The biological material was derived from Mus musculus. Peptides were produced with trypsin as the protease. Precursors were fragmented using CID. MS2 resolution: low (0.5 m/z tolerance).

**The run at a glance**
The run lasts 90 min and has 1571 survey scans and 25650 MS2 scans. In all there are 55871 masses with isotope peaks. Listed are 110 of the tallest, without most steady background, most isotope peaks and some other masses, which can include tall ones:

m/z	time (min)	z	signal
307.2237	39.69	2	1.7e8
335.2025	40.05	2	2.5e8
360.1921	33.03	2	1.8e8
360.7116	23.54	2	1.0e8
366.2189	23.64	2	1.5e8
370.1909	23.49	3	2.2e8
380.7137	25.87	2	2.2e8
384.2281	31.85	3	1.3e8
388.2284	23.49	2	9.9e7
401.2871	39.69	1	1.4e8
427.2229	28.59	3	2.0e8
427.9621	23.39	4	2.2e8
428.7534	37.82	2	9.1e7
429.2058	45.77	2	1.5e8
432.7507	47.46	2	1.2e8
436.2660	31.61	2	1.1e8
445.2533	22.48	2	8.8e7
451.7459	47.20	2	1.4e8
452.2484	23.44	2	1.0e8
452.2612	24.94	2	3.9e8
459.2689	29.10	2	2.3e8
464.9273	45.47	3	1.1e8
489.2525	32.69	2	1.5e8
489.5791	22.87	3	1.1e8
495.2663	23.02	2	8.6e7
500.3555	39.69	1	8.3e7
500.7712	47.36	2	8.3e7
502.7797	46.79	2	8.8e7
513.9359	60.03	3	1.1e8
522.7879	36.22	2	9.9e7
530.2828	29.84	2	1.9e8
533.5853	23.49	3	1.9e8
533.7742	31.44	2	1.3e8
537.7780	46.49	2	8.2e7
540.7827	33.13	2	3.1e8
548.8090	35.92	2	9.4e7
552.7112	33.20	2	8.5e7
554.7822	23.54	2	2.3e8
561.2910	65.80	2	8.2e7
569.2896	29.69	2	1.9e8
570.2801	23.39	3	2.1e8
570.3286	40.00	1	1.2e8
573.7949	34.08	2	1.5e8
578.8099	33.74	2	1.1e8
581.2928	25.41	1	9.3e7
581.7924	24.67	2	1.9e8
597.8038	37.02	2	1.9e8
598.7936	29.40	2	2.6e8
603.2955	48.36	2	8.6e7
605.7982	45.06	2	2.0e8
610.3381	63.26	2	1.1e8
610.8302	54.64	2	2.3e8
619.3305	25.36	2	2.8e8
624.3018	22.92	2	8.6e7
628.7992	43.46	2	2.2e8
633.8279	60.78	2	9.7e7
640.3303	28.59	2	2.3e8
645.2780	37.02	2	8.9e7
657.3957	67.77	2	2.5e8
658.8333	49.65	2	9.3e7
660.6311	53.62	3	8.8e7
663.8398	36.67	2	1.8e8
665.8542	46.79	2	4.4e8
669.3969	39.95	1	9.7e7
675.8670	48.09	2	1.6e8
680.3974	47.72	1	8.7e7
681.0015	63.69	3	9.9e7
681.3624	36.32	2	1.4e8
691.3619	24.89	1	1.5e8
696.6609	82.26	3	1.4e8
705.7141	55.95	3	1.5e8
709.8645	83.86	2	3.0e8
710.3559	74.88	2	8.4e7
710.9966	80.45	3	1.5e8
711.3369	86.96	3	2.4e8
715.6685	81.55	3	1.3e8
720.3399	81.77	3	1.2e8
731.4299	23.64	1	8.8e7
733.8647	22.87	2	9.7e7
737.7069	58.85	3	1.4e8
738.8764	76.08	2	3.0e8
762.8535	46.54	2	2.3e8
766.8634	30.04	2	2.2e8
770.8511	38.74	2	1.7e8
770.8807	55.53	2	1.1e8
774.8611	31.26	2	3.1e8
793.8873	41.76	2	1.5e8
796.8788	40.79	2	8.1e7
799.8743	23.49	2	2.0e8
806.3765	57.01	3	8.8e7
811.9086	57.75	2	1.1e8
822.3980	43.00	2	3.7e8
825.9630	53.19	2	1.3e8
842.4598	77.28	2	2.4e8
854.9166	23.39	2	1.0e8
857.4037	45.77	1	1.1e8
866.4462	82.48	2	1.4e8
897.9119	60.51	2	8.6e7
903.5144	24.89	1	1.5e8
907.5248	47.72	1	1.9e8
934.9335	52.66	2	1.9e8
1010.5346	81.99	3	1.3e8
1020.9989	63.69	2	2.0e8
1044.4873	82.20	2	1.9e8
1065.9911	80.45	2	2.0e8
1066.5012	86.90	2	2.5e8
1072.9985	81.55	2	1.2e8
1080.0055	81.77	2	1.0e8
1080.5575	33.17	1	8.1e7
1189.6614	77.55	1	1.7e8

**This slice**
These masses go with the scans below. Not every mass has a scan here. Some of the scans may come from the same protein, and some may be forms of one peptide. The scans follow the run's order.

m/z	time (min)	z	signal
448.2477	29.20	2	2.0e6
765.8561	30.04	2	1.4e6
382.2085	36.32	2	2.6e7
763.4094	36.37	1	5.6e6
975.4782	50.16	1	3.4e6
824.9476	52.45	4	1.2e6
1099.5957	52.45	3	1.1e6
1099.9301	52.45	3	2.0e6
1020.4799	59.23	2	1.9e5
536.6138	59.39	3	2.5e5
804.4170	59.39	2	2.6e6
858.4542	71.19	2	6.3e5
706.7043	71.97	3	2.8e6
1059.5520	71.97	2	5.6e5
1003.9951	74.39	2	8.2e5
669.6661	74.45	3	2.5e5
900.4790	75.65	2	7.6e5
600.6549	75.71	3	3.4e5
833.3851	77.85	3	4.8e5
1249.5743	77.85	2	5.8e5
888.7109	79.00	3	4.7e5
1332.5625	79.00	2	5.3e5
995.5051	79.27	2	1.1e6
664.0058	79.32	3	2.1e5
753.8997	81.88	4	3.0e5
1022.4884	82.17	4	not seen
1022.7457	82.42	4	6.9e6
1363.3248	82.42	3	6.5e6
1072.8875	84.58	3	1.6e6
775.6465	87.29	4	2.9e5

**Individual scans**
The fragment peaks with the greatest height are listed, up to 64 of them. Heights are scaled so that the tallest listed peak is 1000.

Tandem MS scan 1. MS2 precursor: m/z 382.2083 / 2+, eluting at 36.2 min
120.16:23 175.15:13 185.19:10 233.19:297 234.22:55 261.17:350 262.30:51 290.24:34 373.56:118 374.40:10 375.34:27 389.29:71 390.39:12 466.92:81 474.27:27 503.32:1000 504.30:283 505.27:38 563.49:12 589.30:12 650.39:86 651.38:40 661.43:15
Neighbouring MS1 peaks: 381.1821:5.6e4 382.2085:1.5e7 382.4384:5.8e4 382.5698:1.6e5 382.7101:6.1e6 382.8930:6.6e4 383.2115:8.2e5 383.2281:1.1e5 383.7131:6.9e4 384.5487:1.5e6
Peptide: FLGGVDR - 0.95
What each peak is: 175.15 -> y1 | 233.19 -> a2 | 261.17 -> b2 | 373.56 -> precursor-18^2 | 375.34 -> b4 | 389.29 -> y3 | 390.39 -> y3 M+1 | 474.27 -> b5 | 503.32 -> y5 | 504.30 -> y5 M+1 | 589.30 -> b6

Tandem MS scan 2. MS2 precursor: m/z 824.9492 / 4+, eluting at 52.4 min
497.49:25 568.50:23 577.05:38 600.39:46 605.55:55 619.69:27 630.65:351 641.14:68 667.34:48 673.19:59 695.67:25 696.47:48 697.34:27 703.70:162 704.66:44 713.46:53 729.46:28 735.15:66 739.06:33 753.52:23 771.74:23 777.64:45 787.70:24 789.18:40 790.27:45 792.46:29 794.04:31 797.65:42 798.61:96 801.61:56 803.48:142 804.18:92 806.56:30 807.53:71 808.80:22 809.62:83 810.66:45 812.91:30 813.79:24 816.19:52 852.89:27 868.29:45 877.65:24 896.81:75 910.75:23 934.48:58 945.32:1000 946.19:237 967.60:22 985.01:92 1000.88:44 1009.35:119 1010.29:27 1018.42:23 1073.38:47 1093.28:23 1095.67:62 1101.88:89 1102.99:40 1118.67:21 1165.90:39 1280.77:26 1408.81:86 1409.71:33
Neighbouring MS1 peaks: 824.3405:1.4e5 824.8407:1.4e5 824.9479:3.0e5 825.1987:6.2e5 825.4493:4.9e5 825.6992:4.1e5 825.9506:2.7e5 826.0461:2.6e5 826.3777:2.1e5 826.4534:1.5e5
Peptide: ILAAQAQLSAQGGAQPSVEAPAPPRPTATQLTR - 0.99
What each peak is: 497.49 -> b5 | 568.50 -> b6 | 600.39 -> y5-18 | 630.65 -> y18^3 | 696.47 -> b7 | 697.34 -> b7 M+1 | 703.70 -> y13^2 | 753.52 -> b16^2 | 803.48 -> y15^2 | 809.62 -> b8 | 810.66 -> b8 M+1 | 945.32 -> y18^2 | 967.60 -> b10 | 1009.35 -> y19^2 | 1095.67 -> b11 | 1101.88 -> y22^2 | 1280.77 -> b14 | 1408.81 -> b15 | 1409.71 -> b15 M+1

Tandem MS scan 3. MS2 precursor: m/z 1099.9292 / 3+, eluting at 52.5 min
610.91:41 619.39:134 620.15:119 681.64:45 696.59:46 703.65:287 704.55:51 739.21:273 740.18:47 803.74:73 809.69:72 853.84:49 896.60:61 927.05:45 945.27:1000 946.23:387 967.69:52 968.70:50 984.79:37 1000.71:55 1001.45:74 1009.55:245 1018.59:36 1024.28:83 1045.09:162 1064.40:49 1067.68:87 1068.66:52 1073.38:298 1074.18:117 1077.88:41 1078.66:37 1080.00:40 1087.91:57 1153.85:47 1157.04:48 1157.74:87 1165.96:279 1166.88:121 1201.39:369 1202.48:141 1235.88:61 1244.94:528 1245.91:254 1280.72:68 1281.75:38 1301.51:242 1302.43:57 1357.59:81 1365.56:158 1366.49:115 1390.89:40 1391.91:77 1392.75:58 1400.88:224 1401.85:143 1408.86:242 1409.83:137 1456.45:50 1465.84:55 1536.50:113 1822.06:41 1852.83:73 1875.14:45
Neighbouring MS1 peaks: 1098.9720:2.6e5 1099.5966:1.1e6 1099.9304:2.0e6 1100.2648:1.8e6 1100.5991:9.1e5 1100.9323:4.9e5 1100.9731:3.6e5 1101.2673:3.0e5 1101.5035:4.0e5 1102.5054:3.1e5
Peptide: ILAAQAQLSAQGGAQ[Deamidated]PSVEAPAPPRPTATQLTR - 0.50; or ILAAQAQLSAQGGAQPSVEAPAPPRPTATQ[Deamidated]LTR - 0.40
These differ only in where the modification sits.
What each peak is, assuming the first: 619.39 -> y11^2 | 696.59 -> b7 | 703.65 -> y13^2 | 739.21 -> y14^2 | 809.69 -> b8 | 945.27 -> y18^2 | 967.69 -> b10 | 1009.55 -> y19^2 | 1045.09 -> y20^2 | 1067.68 -> a11 | 1073.38 -> y21^2 | 1165.96 -> y23^2 | 1201.39 -> y24^2 | 1244.94 -> y25^2 | 1280.72 -> b14 | 1281.75 -> b14 M+1 | 1301.51 -> y26^2 | 1365.56 -> y27^2 | 1536.50 -> y31^2 | 1822.06 -> b19

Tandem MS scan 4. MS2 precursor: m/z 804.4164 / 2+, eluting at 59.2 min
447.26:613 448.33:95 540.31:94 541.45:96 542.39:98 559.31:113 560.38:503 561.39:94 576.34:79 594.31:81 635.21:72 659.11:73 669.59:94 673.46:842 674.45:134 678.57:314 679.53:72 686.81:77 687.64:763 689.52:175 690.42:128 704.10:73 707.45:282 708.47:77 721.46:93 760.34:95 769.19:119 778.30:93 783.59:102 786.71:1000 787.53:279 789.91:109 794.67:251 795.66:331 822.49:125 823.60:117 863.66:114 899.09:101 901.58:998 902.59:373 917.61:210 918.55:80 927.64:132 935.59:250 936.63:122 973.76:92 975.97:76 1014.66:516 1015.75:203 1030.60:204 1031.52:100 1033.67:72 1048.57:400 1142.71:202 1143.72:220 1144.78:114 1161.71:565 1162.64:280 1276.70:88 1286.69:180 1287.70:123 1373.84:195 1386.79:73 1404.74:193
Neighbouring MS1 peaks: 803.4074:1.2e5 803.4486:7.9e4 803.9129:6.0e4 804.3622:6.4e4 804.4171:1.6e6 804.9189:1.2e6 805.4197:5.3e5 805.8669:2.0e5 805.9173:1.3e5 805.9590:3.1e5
Peptide: AYSGSQIDILIDQGK - 0.99
What each peak is: 447.26 -> y4 | 542.39 -> y5-18 | 560.38 -> y5 | 561.39 -> y5 M+1 | 576.34 -> b6-18 | 594.31 -> b6 | 673.46 -> y6 | 674.45 -> y6 M+1 | 678.57 -> y13-18^2 | 687.64 -> y13^2 | 707.45 -> b7 | 708.47 -> b7 M+1 | 769.19 -> y14^2 | 786.71 -> y7 | 787.53 -> y7 M+1 | 795.66 -> precursor-18^2 | 822.49 -> b8 | 901.58 -> y8 | 902.59 -> y8 M+1 | 917.61 -> b9-18 | 935.59 -> b9 | 936.63 -> b9 M+1 | 1014.66 -> y9 | 1015.75 -> y9 M+1 | 1030.60 -> b10-18 | 1031.52 -> b10-18 M+1 | 1048.57 -> b10 | 1142.71 -> y10 | 1143.72 -> b11-18 | 1144.78 -> b11-18 M+1 | 1161.71 -> b11 | 1162.64 -> b11 M+1 | 1276.70 -> b12 | 1286.69 -> y12 | 1287.70 -> y12 M+1 | 1373.84 -> y13 | 1386.79 -> b13-18 | 1404.74 -> b13

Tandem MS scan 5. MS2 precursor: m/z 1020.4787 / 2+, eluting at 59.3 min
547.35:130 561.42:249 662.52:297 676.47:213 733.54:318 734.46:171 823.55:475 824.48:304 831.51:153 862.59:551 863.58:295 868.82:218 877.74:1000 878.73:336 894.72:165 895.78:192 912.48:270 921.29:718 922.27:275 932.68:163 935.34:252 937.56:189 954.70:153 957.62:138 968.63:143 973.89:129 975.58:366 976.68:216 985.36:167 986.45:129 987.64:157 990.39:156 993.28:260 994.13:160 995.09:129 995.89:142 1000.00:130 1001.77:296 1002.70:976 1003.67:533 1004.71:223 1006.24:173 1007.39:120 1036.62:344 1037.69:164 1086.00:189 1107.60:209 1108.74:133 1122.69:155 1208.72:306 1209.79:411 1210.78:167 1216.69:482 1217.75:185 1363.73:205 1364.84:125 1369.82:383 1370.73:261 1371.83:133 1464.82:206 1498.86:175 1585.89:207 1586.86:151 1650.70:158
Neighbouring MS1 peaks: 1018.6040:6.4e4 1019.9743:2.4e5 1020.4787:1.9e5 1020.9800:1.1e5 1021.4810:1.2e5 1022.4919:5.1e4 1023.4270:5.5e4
Peptide: AVQLYQQTANVFENEER as its M+1 isotope - 0.50; or AVQLYQQTAN[Deamidated]VFENEER - 0.25; or PTSPASEC[Carbamidomethyl]SFIEATGDTLR as its M+1 isotope - 0.05
What each peak is, assuming the first: 547.35 -> y4 | 676.47 -> y5 | 823.55 -> y6 | 824.48 -> y6 M+1 | 831.51 -> b7 | 932.68 -> b8 | 935.34 -> y15^2 | 1036.62 -> y8 | 1037.69 -> y8 M+1 | 1107.60 -> y9 | 1108.74 -> y9 M+1 | 1208.72 -> y10 | 1216.69 -> b11 | 1217.75 -> b11 M+1 | 1363.73 -> b12 | 1364.84 -> b12 M+1 | 1464.82 -> y12

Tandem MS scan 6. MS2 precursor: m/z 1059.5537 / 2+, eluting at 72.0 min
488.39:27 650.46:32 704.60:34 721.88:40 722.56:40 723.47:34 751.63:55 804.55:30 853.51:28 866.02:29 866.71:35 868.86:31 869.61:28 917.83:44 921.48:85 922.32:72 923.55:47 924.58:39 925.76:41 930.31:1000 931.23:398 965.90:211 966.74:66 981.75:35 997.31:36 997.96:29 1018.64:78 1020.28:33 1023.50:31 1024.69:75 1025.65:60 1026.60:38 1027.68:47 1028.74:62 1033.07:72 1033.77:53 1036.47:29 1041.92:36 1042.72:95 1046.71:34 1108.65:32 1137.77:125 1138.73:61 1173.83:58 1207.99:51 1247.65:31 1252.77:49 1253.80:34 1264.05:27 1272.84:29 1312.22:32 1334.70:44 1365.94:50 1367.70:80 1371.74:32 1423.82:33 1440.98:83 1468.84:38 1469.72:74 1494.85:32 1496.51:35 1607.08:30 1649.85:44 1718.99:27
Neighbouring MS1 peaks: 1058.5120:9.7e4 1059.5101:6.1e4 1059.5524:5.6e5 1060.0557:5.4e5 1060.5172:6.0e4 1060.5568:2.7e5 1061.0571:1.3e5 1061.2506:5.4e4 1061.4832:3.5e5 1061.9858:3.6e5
Peptide: STAPGPLELDLTGDLESFKK - 0.99
What each peak is: 751.63 -> y6 | 804.55 -> y14^2 | 921.48 -> y17-18^2 or y17-17^2 | 930.31 -> y17^2 | 965.90 -> y18^2 | 981.75 -> b10 | 1024.69 -> y9 | 1025.65 -> y9 M+1 | 1137.77 -> y10 | 1138.73 -> y10 M+1 | 1365.94 -> y12 | 1367.70 -> b14 | 1494.85 -> y13

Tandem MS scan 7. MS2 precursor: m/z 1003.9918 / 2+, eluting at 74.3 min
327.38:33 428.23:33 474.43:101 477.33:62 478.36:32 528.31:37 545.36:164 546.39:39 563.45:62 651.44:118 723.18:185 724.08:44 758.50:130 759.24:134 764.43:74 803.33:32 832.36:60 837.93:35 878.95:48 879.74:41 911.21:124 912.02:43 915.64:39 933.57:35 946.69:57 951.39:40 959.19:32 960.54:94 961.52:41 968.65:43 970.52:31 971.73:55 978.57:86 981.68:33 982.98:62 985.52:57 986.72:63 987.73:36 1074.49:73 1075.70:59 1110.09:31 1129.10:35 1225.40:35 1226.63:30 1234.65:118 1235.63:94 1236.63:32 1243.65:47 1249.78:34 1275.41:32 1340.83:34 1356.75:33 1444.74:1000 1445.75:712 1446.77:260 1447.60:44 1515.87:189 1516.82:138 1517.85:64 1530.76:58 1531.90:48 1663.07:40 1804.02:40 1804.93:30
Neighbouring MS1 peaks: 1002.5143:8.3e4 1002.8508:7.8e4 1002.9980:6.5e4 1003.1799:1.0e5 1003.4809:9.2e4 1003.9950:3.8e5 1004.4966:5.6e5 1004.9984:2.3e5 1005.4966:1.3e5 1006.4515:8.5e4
Peptide: SVSAFAPIC[Carbamidomethyl]NPVLC[Propionamide]SWGK - 0.90
What each peak is: 327.38 -> b4-18 | 474.43 -> b5-18 | 477.33 -> y4 | 545.36 -> b6-18 | 546.39 -> b6-18 M+1 | 563.45 -> b6 | 651.44 -> y5 | 723.18 -> y12^2 | 758.50 -> y13^2 | 764.43 -> y6 | 911.21 -> y16^2 | 915.64 -> b9-18 | 933.57 -> b9 | 960.54 -> y8 | 961.52 -> y8 M+1 | 1074.49 -> y9 | 1234.65 -> y10 | 1235.63 -> y10 M+1 | 1243.65 -> b12 | 1356.75 -> b13 | 1444.74 -> y12 | 1445.75 -> y12 M+1 | 1515.87 -> y13 | 1516.82 -> y13 M+1 | 1530.76 -> b14 | 1531.90 -> b14 M+1

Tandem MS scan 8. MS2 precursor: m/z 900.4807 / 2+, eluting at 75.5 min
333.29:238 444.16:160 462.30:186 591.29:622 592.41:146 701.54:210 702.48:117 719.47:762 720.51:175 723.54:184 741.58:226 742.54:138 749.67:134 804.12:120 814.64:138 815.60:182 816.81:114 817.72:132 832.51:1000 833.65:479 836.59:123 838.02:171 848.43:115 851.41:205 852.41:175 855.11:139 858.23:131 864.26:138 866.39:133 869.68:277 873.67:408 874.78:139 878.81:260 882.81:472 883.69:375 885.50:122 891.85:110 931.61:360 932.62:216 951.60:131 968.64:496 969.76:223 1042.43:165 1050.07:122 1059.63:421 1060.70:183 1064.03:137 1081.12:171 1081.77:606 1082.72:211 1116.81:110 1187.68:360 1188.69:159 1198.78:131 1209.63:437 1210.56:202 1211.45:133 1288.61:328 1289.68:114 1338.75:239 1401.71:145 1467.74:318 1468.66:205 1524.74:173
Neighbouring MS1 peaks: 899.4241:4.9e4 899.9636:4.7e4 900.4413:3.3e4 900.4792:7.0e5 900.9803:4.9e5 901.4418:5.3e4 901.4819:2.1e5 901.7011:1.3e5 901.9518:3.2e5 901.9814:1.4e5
Peptide: GLLDLTQQVLQEEGTR - 0.99
What each peak is: 333.29 -> y3 | 462.30 -> y4 | 591.29 -> y5 | 592.41 -> y5 M+1 | 701.54 -> y12^2 or y6-18 | 719.47 -> y6 | 720.51 -> y6 M+1 | 723.54 -> b7-18 | 741.58 -> b7 | 742.54 -> b7 M+1 | 815.60 -> y14^2 or y7-17 | 832.51 -> y7 | 833.65 -> y7 M+1 | 851.41 -> b8-18 | 869.68 -> b8 | 891.85 -> precursor-18^2 | 931.61 -> y8 | 932.62 -> y8 M+1 | 951.60 -> b9-17 | 968.64 -> b9 | 969.76 -> b9 M+1 | 1059.63 -> y9 | 1060.70 -> y9 M+1 | 1081.77 -> b10 | 1082.72 -> b10 M+1 | 1187.68 -> y10 | 1188.69 -> y10 M+1 | 1209.63 -> b11 | 1210.56 -> b11 M+1 | 1288.61 -> y11 | 1289.68 -> y11 M+1 | 1338.75 -> b12 | 1401.71 -> y12 | 1467.74 -> b13 | 1468.66 -> b13 M+1 | 1524.74 -> b14

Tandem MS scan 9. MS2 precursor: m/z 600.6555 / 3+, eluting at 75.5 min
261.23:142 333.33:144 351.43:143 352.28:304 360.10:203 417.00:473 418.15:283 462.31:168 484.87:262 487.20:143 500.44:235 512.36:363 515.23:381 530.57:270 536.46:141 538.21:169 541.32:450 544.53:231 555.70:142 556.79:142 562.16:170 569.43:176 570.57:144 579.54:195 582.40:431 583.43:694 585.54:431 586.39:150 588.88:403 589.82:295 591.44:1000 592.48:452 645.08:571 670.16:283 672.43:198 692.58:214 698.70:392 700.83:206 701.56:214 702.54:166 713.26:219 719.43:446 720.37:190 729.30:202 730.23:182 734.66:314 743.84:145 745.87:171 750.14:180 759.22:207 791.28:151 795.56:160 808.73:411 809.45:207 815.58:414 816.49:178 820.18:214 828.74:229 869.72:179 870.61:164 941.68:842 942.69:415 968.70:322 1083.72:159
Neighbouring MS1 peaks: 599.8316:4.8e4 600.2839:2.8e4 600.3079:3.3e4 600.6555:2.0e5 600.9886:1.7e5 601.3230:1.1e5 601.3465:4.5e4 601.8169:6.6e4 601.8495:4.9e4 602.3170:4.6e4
The same neutral mass as scan 8, at another charge and at about the same time. Recurring here: that scan's b8, b9, y3, y4, y5 and y6.
Peptide: GLLDLTQQVLQEEGTR - 0.99
What each peak is: 333.33 -> y3 | 417.00 -> y7^2 | 462.31 -> y4 | 484.87 -> b9^2 | 512.36 -> b5 | 530.57 -> y9^2 | 541.32 -> b10^2 | 591.44 -> y5 | 592.48 -> y5 M+1 | 645.08 -> y11^2 | 670.16 -> b12^2 | 719.43 -> y6 | 720.37 -> y6 M+1 | 734.66 -> b13^2 | 759.22 -> y13^2 | 815.58 -> y14^2 | 869.72 -> b8 | 968.70 -> b9

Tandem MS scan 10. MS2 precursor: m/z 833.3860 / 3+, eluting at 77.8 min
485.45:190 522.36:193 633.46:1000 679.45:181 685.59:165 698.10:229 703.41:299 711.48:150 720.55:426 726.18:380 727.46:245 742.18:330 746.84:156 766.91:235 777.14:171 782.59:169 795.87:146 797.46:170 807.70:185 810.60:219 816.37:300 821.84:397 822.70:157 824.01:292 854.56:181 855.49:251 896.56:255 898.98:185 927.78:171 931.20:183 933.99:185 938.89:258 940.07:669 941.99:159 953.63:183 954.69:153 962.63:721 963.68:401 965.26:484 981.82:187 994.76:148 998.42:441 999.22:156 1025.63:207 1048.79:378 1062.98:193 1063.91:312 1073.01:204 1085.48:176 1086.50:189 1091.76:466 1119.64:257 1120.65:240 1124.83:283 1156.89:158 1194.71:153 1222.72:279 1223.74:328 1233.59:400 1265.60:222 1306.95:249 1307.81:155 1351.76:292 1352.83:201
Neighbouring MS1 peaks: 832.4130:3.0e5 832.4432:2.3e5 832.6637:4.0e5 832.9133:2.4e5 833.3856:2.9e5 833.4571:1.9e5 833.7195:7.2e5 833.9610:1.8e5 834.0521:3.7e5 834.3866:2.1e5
Peptide: DDEFLSN[Deamidated]GQLLPDNFIAAC[Carbamidomethyl]TEK - 0.40
What each peak is: 633.46 -> y11^2 | 679.45 -> y6 | 746.84 -> y13^2 | 810.60 -> y14^2 | 896.56 -> y16^2 | 940.07 -> y17^2 | 981.82 -> b18^2 | 1233.59 -> b11 | 1265.60 -> y11

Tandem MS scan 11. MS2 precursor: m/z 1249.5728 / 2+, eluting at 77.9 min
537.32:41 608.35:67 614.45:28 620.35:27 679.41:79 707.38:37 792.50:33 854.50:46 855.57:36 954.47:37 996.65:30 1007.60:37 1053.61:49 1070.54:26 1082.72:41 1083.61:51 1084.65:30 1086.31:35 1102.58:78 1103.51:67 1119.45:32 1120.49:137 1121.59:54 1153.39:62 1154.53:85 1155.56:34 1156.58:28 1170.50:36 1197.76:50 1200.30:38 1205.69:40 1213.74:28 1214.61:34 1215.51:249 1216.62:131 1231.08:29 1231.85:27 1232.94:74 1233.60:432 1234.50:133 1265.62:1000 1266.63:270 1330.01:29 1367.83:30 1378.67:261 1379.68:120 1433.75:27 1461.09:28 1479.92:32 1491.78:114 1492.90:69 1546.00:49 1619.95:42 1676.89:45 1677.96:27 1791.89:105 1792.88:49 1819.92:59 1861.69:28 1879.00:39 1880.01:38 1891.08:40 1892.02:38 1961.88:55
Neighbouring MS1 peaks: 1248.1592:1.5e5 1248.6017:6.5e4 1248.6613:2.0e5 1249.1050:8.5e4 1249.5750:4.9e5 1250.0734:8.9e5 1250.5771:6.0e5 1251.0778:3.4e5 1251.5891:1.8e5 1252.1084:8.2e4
Peptide: DDEFLSN[Deamidated]GQLLPDNFIAAC[Carbamidomethyl]TEK - 0.95
What each peak is: 537.32 -> y4 | 608.35 -> y5 | 620.35 -> b5 | 707.38 -> b6 | 792.50 -> y7 | 996.65 -> y18^2 | 1053.61 -> y9 | 1102.58 -> b10-18 | 1120.49 -> b10 | 1121.59 -> b10 M+1 | 1205.69 -> a11 | 1215.51 -> b11-18 | 1216.62 -> b11-18 M+1 | 1233.60 -> b11 | 1234.50 -> b11 M+1 | 1265.62 -> y11 | 1266.63 -> y11 M+1 | 1378.67 -> y12 | 1379.68 -> y12 M+1 | 1491.78 -> y13 | 1492.90 -> y13 M+1 | 1619.95 -> y14 | 1676.89 -> y15 | 1677.96 -> y15 M+1 | 1791.89 -> y16 | 1792.88 -> y16 M+1 | 1819.92 -> b16 | 1879.00 -> y17 | 1880.01 -> y17 M+1 | 1961.88 -> b18

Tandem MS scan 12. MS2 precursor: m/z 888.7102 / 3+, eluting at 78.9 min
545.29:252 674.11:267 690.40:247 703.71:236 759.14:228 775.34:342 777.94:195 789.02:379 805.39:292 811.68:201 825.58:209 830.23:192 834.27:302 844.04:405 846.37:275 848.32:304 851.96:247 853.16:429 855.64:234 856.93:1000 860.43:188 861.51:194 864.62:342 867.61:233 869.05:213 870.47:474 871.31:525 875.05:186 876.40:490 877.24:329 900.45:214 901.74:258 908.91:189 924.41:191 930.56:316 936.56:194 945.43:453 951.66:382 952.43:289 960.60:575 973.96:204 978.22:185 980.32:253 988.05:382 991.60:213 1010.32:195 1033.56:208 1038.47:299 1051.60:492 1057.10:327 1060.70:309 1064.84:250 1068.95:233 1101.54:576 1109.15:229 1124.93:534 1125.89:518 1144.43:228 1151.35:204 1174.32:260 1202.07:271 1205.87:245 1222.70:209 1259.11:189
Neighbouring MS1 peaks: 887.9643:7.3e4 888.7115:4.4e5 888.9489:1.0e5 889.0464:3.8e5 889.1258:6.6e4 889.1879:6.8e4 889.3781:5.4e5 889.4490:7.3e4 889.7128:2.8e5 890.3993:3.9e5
Peptide: GEDDSWDFGTGAGFYVNATEDPWK - 0.90
What each peak is: 545.29 -> y4 | 690.40 -> b6 | 775.34 -> y6 | 777.94 -> y14^2 | 805.39 -> b7 | 844.04 -> b16-18^2 | 846.37 -> y7 | 853.16 -> b16^2 | 856.93 -> y16^2 | 930.56 -> y17^2 | 945.43 -> b18^2 | 960.60 -> y8 | 988.05 -> y18^2 | 1051.60 -> b20-18^2 | 1060.70 -> b20^2 | 1109.15 -> b21-18^2 | 1124.93 -> y20^2 | 1222.70 -> y10

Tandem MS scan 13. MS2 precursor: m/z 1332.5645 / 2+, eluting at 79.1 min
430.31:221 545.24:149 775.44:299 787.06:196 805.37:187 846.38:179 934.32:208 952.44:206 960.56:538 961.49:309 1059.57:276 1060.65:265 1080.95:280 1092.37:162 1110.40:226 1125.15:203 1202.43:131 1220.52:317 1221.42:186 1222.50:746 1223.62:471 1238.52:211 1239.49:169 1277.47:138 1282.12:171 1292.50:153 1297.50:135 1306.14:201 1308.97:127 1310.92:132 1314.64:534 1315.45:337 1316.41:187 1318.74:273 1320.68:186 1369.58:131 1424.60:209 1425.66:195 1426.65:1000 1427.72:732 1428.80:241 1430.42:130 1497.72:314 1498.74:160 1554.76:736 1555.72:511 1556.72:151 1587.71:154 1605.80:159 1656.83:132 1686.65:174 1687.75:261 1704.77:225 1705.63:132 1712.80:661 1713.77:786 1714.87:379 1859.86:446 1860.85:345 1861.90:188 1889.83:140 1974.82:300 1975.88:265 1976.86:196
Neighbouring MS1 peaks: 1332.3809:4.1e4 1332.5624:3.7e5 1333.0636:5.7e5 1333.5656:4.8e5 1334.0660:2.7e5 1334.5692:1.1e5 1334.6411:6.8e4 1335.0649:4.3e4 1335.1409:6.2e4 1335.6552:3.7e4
The same neutral mass as scan 12, in a different charge state and at about the same time. Shared peaks include that scan's b7, y4, y6, y7, y8 and y10.
Peptide: GEDDSWDFGTGAGFYVNATEDPWK - 0.99
What each peak is: 430.31 -> y3 | 545.24 -> y4 | 775.44 -> y6 | 805.37 -> b7 | 846.38 -> y7 | 934.32 -> b8-18 | 952.44 -> b8 | 960.56 -> y8 | 961.49 -> y8 M+1 | 1059.57 -> y9 | 1080.95 -> y19^2 | 1092.37 -> b10-18 | 1110.40 -> b10 | 1220.52 -> b12-18 | 1221.42 -> b12-18 M+1 | 1222.50 -> y10 | 1223.62 -> y10 M+1 | 1238.52 -> b12 | 1239.49 -> b12 M+1 | 1277.47 -> b13-18 | 1369.58 -> y11 | 1424.60 -> b14-18 | 1425.66 -> b14-18 M+1 | 1426.65 -> y12 | 1427.72 -> y12 M+1 | 1497.72 -> y13 | 1498.74 -> y13 M+1 | 1554.76 -> y14 | 1555.72 -> y14 M+1 | 1587.71 -> b15-18 | 1686.65 -> b16-18 | 1704.77 -> b16 | 1705.63 -> b16 M+1 | 1712.80 -> y16 | 1713.77 -> y16 M+1 | 1859.86 -> y17 | 1860.85 -> y17 M+1 | 1889.83 -> b18 | 1974.82 -> y18 | 1975.88 -> y18 M+1

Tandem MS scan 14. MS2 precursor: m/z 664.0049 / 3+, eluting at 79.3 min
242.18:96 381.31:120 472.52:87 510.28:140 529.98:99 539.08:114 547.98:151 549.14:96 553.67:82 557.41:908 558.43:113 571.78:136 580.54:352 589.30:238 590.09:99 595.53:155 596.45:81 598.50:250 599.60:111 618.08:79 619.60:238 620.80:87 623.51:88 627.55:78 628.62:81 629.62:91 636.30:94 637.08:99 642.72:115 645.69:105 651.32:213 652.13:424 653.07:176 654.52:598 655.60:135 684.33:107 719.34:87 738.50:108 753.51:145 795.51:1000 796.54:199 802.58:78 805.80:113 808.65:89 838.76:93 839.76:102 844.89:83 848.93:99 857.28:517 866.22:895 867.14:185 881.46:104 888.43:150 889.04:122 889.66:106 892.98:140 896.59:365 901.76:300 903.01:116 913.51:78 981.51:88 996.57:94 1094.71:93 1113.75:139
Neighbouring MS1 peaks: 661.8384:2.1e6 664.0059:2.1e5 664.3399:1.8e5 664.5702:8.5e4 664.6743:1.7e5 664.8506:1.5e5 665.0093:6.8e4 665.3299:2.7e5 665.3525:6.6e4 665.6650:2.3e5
Against scan 6, the neutral mass is about 128.10 Da lighter. Shared peaks include that scan's b10. Shifted by that mass, divided by the ion's charge: that scan's y6 to 623.51 (y5 here), y9 to 896.59 (y8 here), y17^2 to 866.22 (y16^2 here), y18^2 to 901.76 (y17^2 here).
Peptide: STAPGPLELDLTGDLESFK - 0.99
What each peak is: 242.18 -> b3-18 | 381.31 -> y3 | 510.28 -> y4 | 539.08 -> b11-18^2 | 547.98 -> b11^2 | 598.50 -> b12^2 | 618.08 -> b13-18^2 | 619.60 -> y11^2 | 623.51 -> y5 | 684.33 -> b14^2 or y12^2 | 738.50 -> y6 | 753.51 -> b8 | 795.51 -> y7 | 796.54 -> y7 M+1 | 805.80 -> b16^2 | 848.93 -> b17^2 | 857.28 -> y16-18^2 | 866.22 -> y16^2 | 896.59 -> y8 | 901.76 -> y17^2 | 913.51 -> b18-18^2 | 981.51 -> b10 | 1094.71 -> b11

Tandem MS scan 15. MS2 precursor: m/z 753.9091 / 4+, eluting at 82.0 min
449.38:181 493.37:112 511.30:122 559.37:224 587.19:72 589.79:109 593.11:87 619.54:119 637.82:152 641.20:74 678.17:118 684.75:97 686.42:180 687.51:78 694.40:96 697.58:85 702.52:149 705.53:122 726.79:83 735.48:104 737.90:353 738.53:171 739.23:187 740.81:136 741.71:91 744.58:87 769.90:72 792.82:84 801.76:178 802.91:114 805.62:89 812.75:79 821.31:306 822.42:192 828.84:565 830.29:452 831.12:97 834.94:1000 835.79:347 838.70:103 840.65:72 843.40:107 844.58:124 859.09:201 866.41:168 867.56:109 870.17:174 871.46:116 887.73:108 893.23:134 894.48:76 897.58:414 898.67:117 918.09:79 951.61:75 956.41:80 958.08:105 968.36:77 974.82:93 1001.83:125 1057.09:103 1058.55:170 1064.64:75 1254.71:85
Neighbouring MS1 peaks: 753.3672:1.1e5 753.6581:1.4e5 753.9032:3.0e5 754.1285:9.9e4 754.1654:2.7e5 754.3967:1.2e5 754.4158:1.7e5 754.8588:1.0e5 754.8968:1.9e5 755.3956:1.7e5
Peptide: IINLGPVMLISEEQ[Deamidated]PAQPALPIQPEGTR - 0.45; or IINLGPVMLISEEQPAQPALPIQPEGTR as its M+1 isotope - 0.20; or IINLGPVMLISEEQPAQ[Deamidated]PALPIQPEGTR - 0.05
What each peak is, assuming the first: 449.38 -> y8^2 | 493.37 -> b5-18 | 511.30 -> b5 | 559.37 -> y5 | 737.90 -> y14^2 | 769.90 -> b14^2 | 897.58 -> y8 | 898.67 -> y8 M+1 | 918.09 -> b17^2 | 951.61 -> b9 | 1058.55 -> b20^2 | 1064.64 -> b10

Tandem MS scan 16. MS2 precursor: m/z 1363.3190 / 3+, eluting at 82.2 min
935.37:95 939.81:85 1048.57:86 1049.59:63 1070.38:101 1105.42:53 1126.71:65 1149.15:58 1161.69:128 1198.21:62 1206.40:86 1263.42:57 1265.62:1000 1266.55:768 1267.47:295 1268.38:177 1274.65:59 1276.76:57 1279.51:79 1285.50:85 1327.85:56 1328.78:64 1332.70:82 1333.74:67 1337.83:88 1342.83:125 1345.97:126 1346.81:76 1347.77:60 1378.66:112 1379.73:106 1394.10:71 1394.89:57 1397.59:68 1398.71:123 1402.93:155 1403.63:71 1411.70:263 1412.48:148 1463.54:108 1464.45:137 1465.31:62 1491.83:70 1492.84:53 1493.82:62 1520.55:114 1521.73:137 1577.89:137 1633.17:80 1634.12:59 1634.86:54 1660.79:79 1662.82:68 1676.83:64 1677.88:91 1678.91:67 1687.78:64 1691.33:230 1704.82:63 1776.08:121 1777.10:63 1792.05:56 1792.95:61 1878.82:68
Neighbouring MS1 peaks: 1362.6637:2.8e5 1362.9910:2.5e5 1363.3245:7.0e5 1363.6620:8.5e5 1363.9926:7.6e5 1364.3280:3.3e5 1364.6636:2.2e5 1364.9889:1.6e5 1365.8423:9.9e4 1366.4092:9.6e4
Compared with scan 4, this peptide measures about 2480.12 Da heavier. Recurring here: that scan's b9, b11 and b12.
Peptide: AYSGSQIDILIDQGKDDEFLSN[Deamidated]GQLLPDN[Deamidated]FIAAC[Carbamidomethyl]TEK - 0.55; or AYSGSQIDILIDQ[Deamidated]GKDDEFLSN[Deamidated]GQLLPDNFIAAC[Carbamidomethyl]TEK - 0.10; or AYSGSQIDILIDQGKDDEFLSN[Deamidated]GQ[Deamidated]LLPDNFIAAC[Carbamidomethyl]TEK - 0.10
These differ only in where the modification sits.
What each peak is, assuming the first: 935.37 -> b9 | 1048.57 -> b10 or b19^2 | 1070.38 -> y19^2 | 1161.69 -> b11 | 1206.40 -> b22^2 | 1276.76 -> b12 | 1285.50 -> y35^3 | 1342.83 -> y24^2 | 1379.73 -> y12 | 1402.93 -> b26-18^2 | 1411.70 -> b26^2 | 1464.45 -> y26^2 | 1677.88 -> y15 | 1678.91 -> y15 M+1 | 1687.78 -> b16-17 | 1691.33 -> y30^2 | 1704.82 -> b16

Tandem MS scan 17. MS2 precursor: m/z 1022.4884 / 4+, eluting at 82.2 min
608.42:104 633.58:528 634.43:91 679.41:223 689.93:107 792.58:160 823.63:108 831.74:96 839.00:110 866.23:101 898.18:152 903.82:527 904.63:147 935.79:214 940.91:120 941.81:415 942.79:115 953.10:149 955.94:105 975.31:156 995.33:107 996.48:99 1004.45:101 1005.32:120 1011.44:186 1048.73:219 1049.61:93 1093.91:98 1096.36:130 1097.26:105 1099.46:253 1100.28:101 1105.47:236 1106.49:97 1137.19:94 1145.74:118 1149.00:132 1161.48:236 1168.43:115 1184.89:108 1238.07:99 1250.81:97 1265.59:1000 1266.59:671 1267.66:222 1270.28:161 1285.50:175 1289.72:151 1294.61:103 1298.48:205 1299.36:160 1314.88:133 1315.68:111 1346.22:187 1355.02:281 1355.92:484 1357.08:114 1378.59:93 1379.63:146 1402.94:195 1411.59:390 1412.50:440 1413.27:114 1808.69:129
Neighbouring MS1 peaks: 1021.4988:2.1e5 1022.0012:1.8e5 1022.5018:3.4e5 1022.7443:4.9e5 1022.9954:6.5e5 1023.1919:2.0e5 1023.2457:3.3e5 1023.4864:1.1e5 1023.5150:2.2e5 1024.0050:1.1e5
Peptide: AYSGSQIDILIDQGKDDEFLSN[Deamidated]GQLLPDNFIAAC[Carbamidomethyl]TEK - 0.30; or AYSGSQIDILIDQ[Deamidated]GKDDEFLSNGQLLPDNFIAAC[Carbamidomethyl]TEK - 0.10; or AYSGSQ[Deamidated]IDILIDQGKDDEFLSNGQLLPDNFIAAC[Carbamidomethyl]TEK - 0.05
These differ only in where the modification sits.
What each peak is, assuming the first: 608.42 -> y5 | 633.58 -> y11^2 | 679.41 -> y6 | 689.93 -> y12^2 | 792.58 -> y7 | 839.00 -> y15^2 | 975.31 -> b18^2 | 1048.73 -> b10 or b19^2 | 1096.36 -> b20-18^2 | 1105.47 -> b20^2 | 1149.00 -> b21^2 | 1168.43 -> y10 | 1265.59 -> y11 | 1266.59 -> y11 M+1 | 1289.72 -> b24-18^2 | 1346.22 -> b25-18^2 | 1378.59 -> y12 | 1402.94 -> b26-18^2 | 1411.59 -> b26^2

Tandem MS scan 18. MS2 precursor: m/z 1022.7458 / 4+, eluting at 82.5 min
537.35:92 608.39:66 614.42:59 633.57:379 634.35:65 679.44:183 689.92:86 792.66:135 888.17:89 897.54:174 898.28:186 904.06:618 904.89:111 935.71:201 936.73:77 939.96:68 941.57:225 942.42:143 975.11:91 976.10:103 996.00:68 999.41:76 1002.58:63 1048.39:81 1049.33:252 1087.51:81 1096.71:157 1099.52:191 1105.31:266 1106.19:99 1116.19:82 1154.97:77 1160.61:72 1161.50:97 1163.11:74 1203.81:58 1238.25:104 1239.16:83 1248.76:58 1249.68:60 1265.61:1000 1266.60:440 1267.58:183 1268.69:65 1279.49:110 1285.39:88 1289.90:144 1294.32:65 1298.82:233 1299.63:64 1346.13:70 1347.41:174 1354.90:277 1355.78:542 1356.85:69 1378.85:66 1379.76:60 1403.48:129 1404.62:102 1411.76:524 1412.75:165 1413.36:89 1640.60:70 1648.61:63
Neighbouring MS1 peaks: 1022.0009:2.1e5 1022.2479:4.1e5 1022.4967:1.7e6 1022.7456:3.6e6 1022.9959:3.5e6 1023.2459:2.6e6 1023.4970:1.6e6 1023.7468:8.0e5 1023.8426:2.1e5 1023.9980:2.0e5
Peptide: AYSGSQIDILIDQGKDDEFLSN[Deamidated]GQLLPDNFIAAC[Carbamidomethyl]TEK as its M+1 isotope - 0.80
What each peak is: 537.35 -> y4 | 608.39 -> y5 | 633.57 -> y11^2 | 679.44 -> y6 | 689.92 -> y12^2 | 792.66 -> y7 | 935.71 -> b9 | 936.73 -> b9 M+1 | 975.11 -> b18^2 | 1105.31 -> b20^2 | 1249.68 -> y22^2 | 1265.61 -> y11 | 1266.60 -> y11 M+1 | 1285.39 -> y35^3 | 1289.90 -> b24-18^2 | 1298.82 -> b24^2 | 1378.85 -> y12 | 1379.76 -> y12 M+1 | 1411.76 -> b26^2 | 1648.61 -> b30^2

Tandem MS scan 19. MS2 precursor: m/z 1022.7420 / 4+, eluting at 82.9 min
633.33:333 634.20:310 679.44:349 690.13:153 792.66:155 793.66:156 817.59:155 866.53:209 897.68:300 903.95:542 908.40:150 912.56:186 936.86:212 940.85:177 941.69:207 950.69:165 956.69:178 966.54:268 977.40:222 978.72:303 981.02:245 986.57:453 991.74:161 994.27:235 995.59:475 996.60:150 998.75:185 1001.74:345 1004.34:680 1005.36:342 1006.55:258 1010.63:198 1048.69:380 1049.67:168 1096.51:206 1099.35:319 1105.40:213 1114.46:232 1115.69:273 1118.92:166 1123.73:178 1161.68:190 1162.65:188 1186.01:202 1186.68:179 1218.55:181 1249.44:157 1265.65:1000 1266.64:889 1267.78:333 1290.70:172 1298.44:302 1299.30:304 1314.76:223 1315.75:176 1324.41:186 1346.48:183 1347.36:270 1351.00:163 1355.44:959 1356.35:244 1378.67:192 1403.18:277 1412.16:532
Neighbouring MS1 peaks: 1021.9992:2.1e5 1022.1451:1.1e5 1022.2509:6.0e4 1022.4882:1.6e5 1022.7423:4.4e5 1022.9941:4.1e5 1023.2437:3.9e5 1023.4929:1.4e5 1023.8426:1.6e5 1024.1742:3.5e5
Peptide: AYSGSQIDILIDQGKDDEFLSN[Deamidated]GQLLPDNFIAAC[Carbamidomethyl]TEK as its M+1 isotope - 0.35; or AYSGSQ[Deamidated]IDILIDQGKDDEFLSN[Deamidated]GQLLPDNFIAAC[Carbamidomethyl]TEK - 0.20; or AYSGSQIDILIDQ[Deamidated]GKDDEFLSN[Deamidated]GQLLPDNFIAAC[Carbamidomethyl]TEK - 0.15; or AYSGSQIDILIDQGKDDEFLSN[Deamidated]GQ[Deamidated]LLPDNFIAAC[Carbamidomethyl]TEK - 0.05
What each peak is, assuming the first: 679.44 -> y6 | 690.13 -> y12^2 | 792.66 -> y7 | 1048.69 -> b10 or b19^2 | 1105.40 -> b20^2 | 1161.68 -> b11 | 1265.65 -> y11 | 1266.64 -> y11 M+1 | 1346.48 -> b25-18^2 | 1355.44 -> b25^2 | 1378.67 -> y12 | 1412.16 -> b26^2

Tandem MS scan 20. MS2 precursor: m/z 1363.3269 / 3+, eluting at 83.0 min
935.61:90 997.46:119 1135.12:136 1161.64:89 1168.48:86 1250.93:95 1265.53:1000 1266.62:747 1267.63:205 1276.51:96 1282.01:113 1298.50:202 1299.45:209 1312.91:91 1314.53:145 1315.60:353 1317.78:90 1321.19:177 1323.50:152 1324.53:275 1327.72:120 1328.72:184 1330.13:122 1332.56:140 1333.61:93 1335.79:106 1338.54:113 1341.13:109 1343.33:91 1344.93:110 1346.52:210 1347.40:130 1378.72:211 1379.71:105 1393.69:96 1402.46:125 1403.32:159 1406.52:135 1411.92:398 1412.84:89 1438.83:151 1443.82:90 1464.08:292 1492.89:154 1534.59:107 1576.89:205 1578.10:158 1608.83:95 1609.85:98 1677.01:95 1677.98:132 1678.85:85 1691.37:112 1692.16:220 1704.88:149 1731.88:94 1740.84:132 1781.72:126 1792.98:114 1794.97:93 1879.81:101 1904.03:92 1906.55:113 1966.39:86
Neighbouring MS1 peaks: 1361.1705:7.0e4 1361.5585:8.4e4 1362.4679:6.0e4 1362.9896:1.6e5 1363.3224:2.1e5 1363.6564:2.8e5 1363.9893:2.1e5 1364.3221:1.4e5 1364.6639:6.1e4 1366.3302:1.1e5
Against scan 4, the neutral mass is about 2480.14 Da heavier. Recurring here: that scan's b9, b11 and b12.
Peptide: AYSGSQIDILIDQGKDDEFLSN[Deamidated]GQLLPDN[Deamidated]FIAAC[Carbamidomethyl]TEK - 0.60; or AYSGSQIDILIDQGKDDEFLSN[Deamidated]GQ[Deamidated]LLPDNFIAAC[Carbamidomethyl]TEK - 0.15; or AYSGSQIDILIDQGKDDEFLSNGQ[Deamidated]LLPDN[Deamidated]FIAAC[Carbamidomethyl]TEK - 0.10
These differ only in where the modification sits.
What each peak is, assuming the first: 935.61 -> b9 | 997.46 -> y18^2 | 1135.12 -> y20^2 | 1161.64 -> b11 | 1276.51 -> b12 | 1298.50 -> b24^2 | 1314.53 -> y23^2 | 1411.92 -> b26^2 | 1443.82 -> b14-18 | 1464.08 -> y26^2 | 1492.89 -> y13 | 1677.98 -> y15 | 1678.85 -> y15 M+1 | 1691.37 -> y30^2 | 1704.88 -> b16 | 1740.84 -> b32^2 | 1792.98 -> y16 | 1879.81 -> y17

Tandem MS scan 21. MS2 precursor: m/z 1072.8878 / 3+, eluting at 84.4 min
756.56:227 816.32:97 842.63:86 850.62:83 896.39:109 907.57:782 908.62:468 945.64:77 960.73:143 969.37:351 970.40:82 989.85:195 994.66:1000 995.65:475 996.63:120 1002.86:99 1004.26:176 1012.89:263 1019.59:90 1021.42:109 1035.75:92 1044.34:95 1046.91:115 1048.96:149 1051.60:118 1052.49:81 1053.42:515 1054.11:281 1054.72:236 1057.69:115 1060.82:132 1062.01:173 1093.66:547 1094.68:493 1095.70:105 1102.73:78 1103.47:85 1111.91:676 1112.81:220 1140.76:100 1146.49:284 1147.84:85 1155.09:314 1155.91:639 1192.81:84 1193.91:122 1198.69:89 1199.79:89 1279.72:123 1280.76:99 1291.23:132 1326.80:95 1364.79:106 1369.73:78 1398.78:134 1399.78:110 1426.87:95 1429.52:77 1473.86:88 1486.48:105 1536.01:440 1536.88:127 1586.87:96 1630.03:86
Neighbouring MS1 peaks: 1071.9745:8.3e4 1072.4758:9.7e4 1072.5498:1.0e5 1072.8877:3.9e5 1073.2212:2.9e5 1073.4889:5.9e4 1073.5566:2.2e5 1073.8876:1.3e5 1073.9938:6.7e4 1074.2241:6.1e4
Peptide: LRPLSYPQTDVFLVC[Carbamidomethyl]FSVVSPSSFENVK as its M+1 isotope - 0.75; or LRPLSYPQ[Deamidated]TDVFLVC[Carbamidomethyl]FSVVSPSSFENVK - 0.15
A deamidated peptide is hard to tell from a heavier isotope of the unmodified one.
What each peak is, assuming the first: 907.57 -> y8 | 908.62 -> y8 M+1 | 969.37 -> b16^2 | 994.66 -> y9 | 995.65 -> y9 M+1 | 1012.89 -> b17^2 | 1053.42 -> b18-18^2 | 1062.01 -> b18^2 | 1093.66 -> y10 | 1102.73 -> b19-18^2 | 1111.91 -> b19^2 | 1155.09 -> b20^2 | 1192.81 -> y11 | 1279.72 -> y12 | 1280.76 -> y12 M+1 | 1426.87 -> y13 | 1473.86 -> y26^2 | 1586.87 -> y14 | 1630.03 -> b14

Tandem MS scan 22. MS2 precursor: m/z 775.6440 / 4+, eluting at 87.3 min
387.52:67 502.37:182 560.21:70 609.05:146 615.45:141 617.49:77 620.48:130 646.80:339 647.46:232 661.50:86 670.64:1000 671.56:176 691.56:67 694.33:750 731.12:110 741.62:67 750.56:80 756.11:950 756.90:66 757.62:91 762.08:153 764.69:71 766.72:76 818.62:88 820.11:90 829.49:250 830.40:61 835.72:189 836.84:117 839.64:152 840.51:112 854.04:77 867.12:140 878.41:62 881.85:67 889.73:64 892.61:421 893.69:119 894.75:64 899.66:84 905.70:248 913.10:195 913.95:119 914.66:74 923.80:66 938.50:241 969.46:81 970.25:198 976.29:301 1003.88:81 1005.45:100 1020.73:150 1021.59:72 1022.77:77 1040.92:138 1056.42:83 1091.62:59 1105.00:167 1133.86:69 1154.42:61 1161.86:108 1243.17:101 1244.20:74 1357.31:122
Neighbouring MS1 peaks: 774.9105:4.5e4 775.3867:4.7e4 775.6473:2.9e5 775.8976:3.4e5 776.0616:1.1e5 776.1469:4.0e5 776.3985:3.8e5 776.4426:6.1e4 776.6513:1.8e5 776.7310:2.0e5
Peptide: HGANIHDQLYDGATALFLAAQGGYLDVIR - 0.99
What each peak is: 387.52 -> y3 | 502.37 -> y4 | 615.45 -> y5 | 646.80 -> b18^3 | 661.50 -> b12^2 | 670.64 -> b19^3 | 694.33 -> b20^3 | 756.11 -> b22^3 | 829.49 -> b24^3 | 839.64 -> b16^2 | 867.12 -> b25^3 | 892.61 -> y8 | 893.69 -> y8 M+1 | 913.10 -> b17^2 | 938.50 -> b27^3 | 976.29 -> y19^2 | 1005.45 -> b19^2 | 1020.73 -> y9 | 1021.59 -> y9 M+1 | 1040.92 -> b20^2 | 1091.62 -> y10 | 1161.86 -> b23^2 | 1243.17 -> b24^2 | 1357.31 -> b26^2

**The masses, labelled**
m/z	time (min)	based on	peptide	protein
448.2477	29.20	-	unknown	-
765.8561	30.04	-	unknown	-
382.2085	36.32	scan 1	FLGGVDR	Slc25a4
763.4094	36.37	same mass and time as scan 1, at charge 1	FLGGVDR	Slc25a4
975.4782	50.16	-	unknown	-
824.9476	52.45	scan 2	ILAAQAQLSAQGGAQPSVEAPAPPRPTATQLTR	Slc25a22
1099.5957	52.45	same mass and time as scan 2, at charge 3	ILAAQAQLSAQGGAQPSVEAPAPPRPTATQLTR	Slc25a22
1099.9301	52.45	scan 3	ILAAQAQLSAQGGAQ[Deamidated]PSVEAPAPPRPTATQLTR (site uncertain)	Slc25a22
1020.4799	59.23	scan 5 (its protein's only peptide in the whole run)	AVQLYQQTANVFENEER as its M+1 isotope (uncertain)	Napg, if the peptide is right (rests on one peptide)
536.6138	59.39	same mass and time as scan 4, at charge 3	AYSGSQIDILIDQGK	Esd
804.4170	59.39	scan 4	AYSGSQIDILIDQGK	Esd
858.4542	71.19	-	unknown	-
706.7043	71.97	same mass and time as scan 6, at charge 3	STAPGPLELDLTGDLESFKK	Arhgdia
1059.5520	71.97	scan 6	STAPGPLELDLTGDLESFKK	Arhgdia
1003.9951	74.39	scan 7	SVSAFAPIC[Carbamidomethyl]NPVLC[Propionamide]SWGK	Esd
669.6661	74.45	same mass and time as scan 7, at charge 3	SVSAFAPIC[Carbamidomethyl]NPVLC[Propionamide]SWGK	Esd
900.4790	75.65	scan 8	GLLDLTQQVLQEEGTR	Slc25a19
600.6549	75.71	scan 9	GLLDLTQQVLQEEGTR	Slc25a19
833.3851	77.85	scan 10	DDEFLSN[Deamidated]GQLLPDNFIAAC[Carbamidomethyl]TEK (only a guess)	Esd, if the peptide is right
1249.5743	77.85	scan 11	DDEFLSN[Deamidated]GQLLPDNFIAAC[Carbamidomethyl]TEK	Esd
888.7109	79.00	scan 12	GEDDSWDFGTGAGFYVNATEDPWK	Esd
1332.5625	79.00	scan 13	GEDDSWDFGTGAGFYVNATEDPWK	Esd
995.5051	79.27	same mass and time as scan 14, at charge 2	STAPGPLELDLTGDLESFK	Arhgdia
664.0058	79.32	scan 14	STAPGPLELDLTGDLESFK	Arhgdia
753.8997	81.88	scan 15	IINLGPVMLISEEQ[Deamidated]PAQPALPIQPEGTR (only a guess)	Pip4p2, if the peptide is right
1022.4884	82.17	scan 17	AYSGSQIDILIDQGKDDEFLSN[Deamidated]GQLLPDNFIAAC[Carbamidomethyl]TEK (only a guess)	Esd, if the peptide is right
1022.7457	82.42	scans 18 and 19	AYSGSQIDILIDQGKDDEFLSN[Deamidated]GQLLPDNFIAAC[Carbamidomethyl]TEK as its M+1 isotope (uncertain)	Esd, if the peptide is right
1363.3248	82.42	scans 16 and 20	AYSGSQIDILIDQGKDDEFLSN[Deamidated]GQLLPDN[Deamidated]FIAAC[Carbamidomethyl]TEK (site uncertain)	Esd
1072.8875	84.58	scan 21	LRPLSYPQTDVFLVC[Carbamidomethyl]FSVVSPSSFENVK as its M+1 isotope (uncertain)	Cdc42
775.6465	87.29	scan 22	HGANIHDQLYDGATALFLAAQGGYLDVIR	Ankrd29

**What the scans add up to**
- Scans 4, 7, 11, 12, 13 and 20: 5 peptides of S-formylglutathione hydrolase (Esd, Q9R0P3). These scans cover residues 92-115, 168-185 and 210-246 of its 282 residues. Scans 10, 16, 17, 18 and 19 may belong here too.
- Scans 6 and 14: 2 peptides of Rho GDP-dissociation inhibitor 1 (Arhgdia, Q99PT1). These scans cover residues 80-99 of its 204 residues.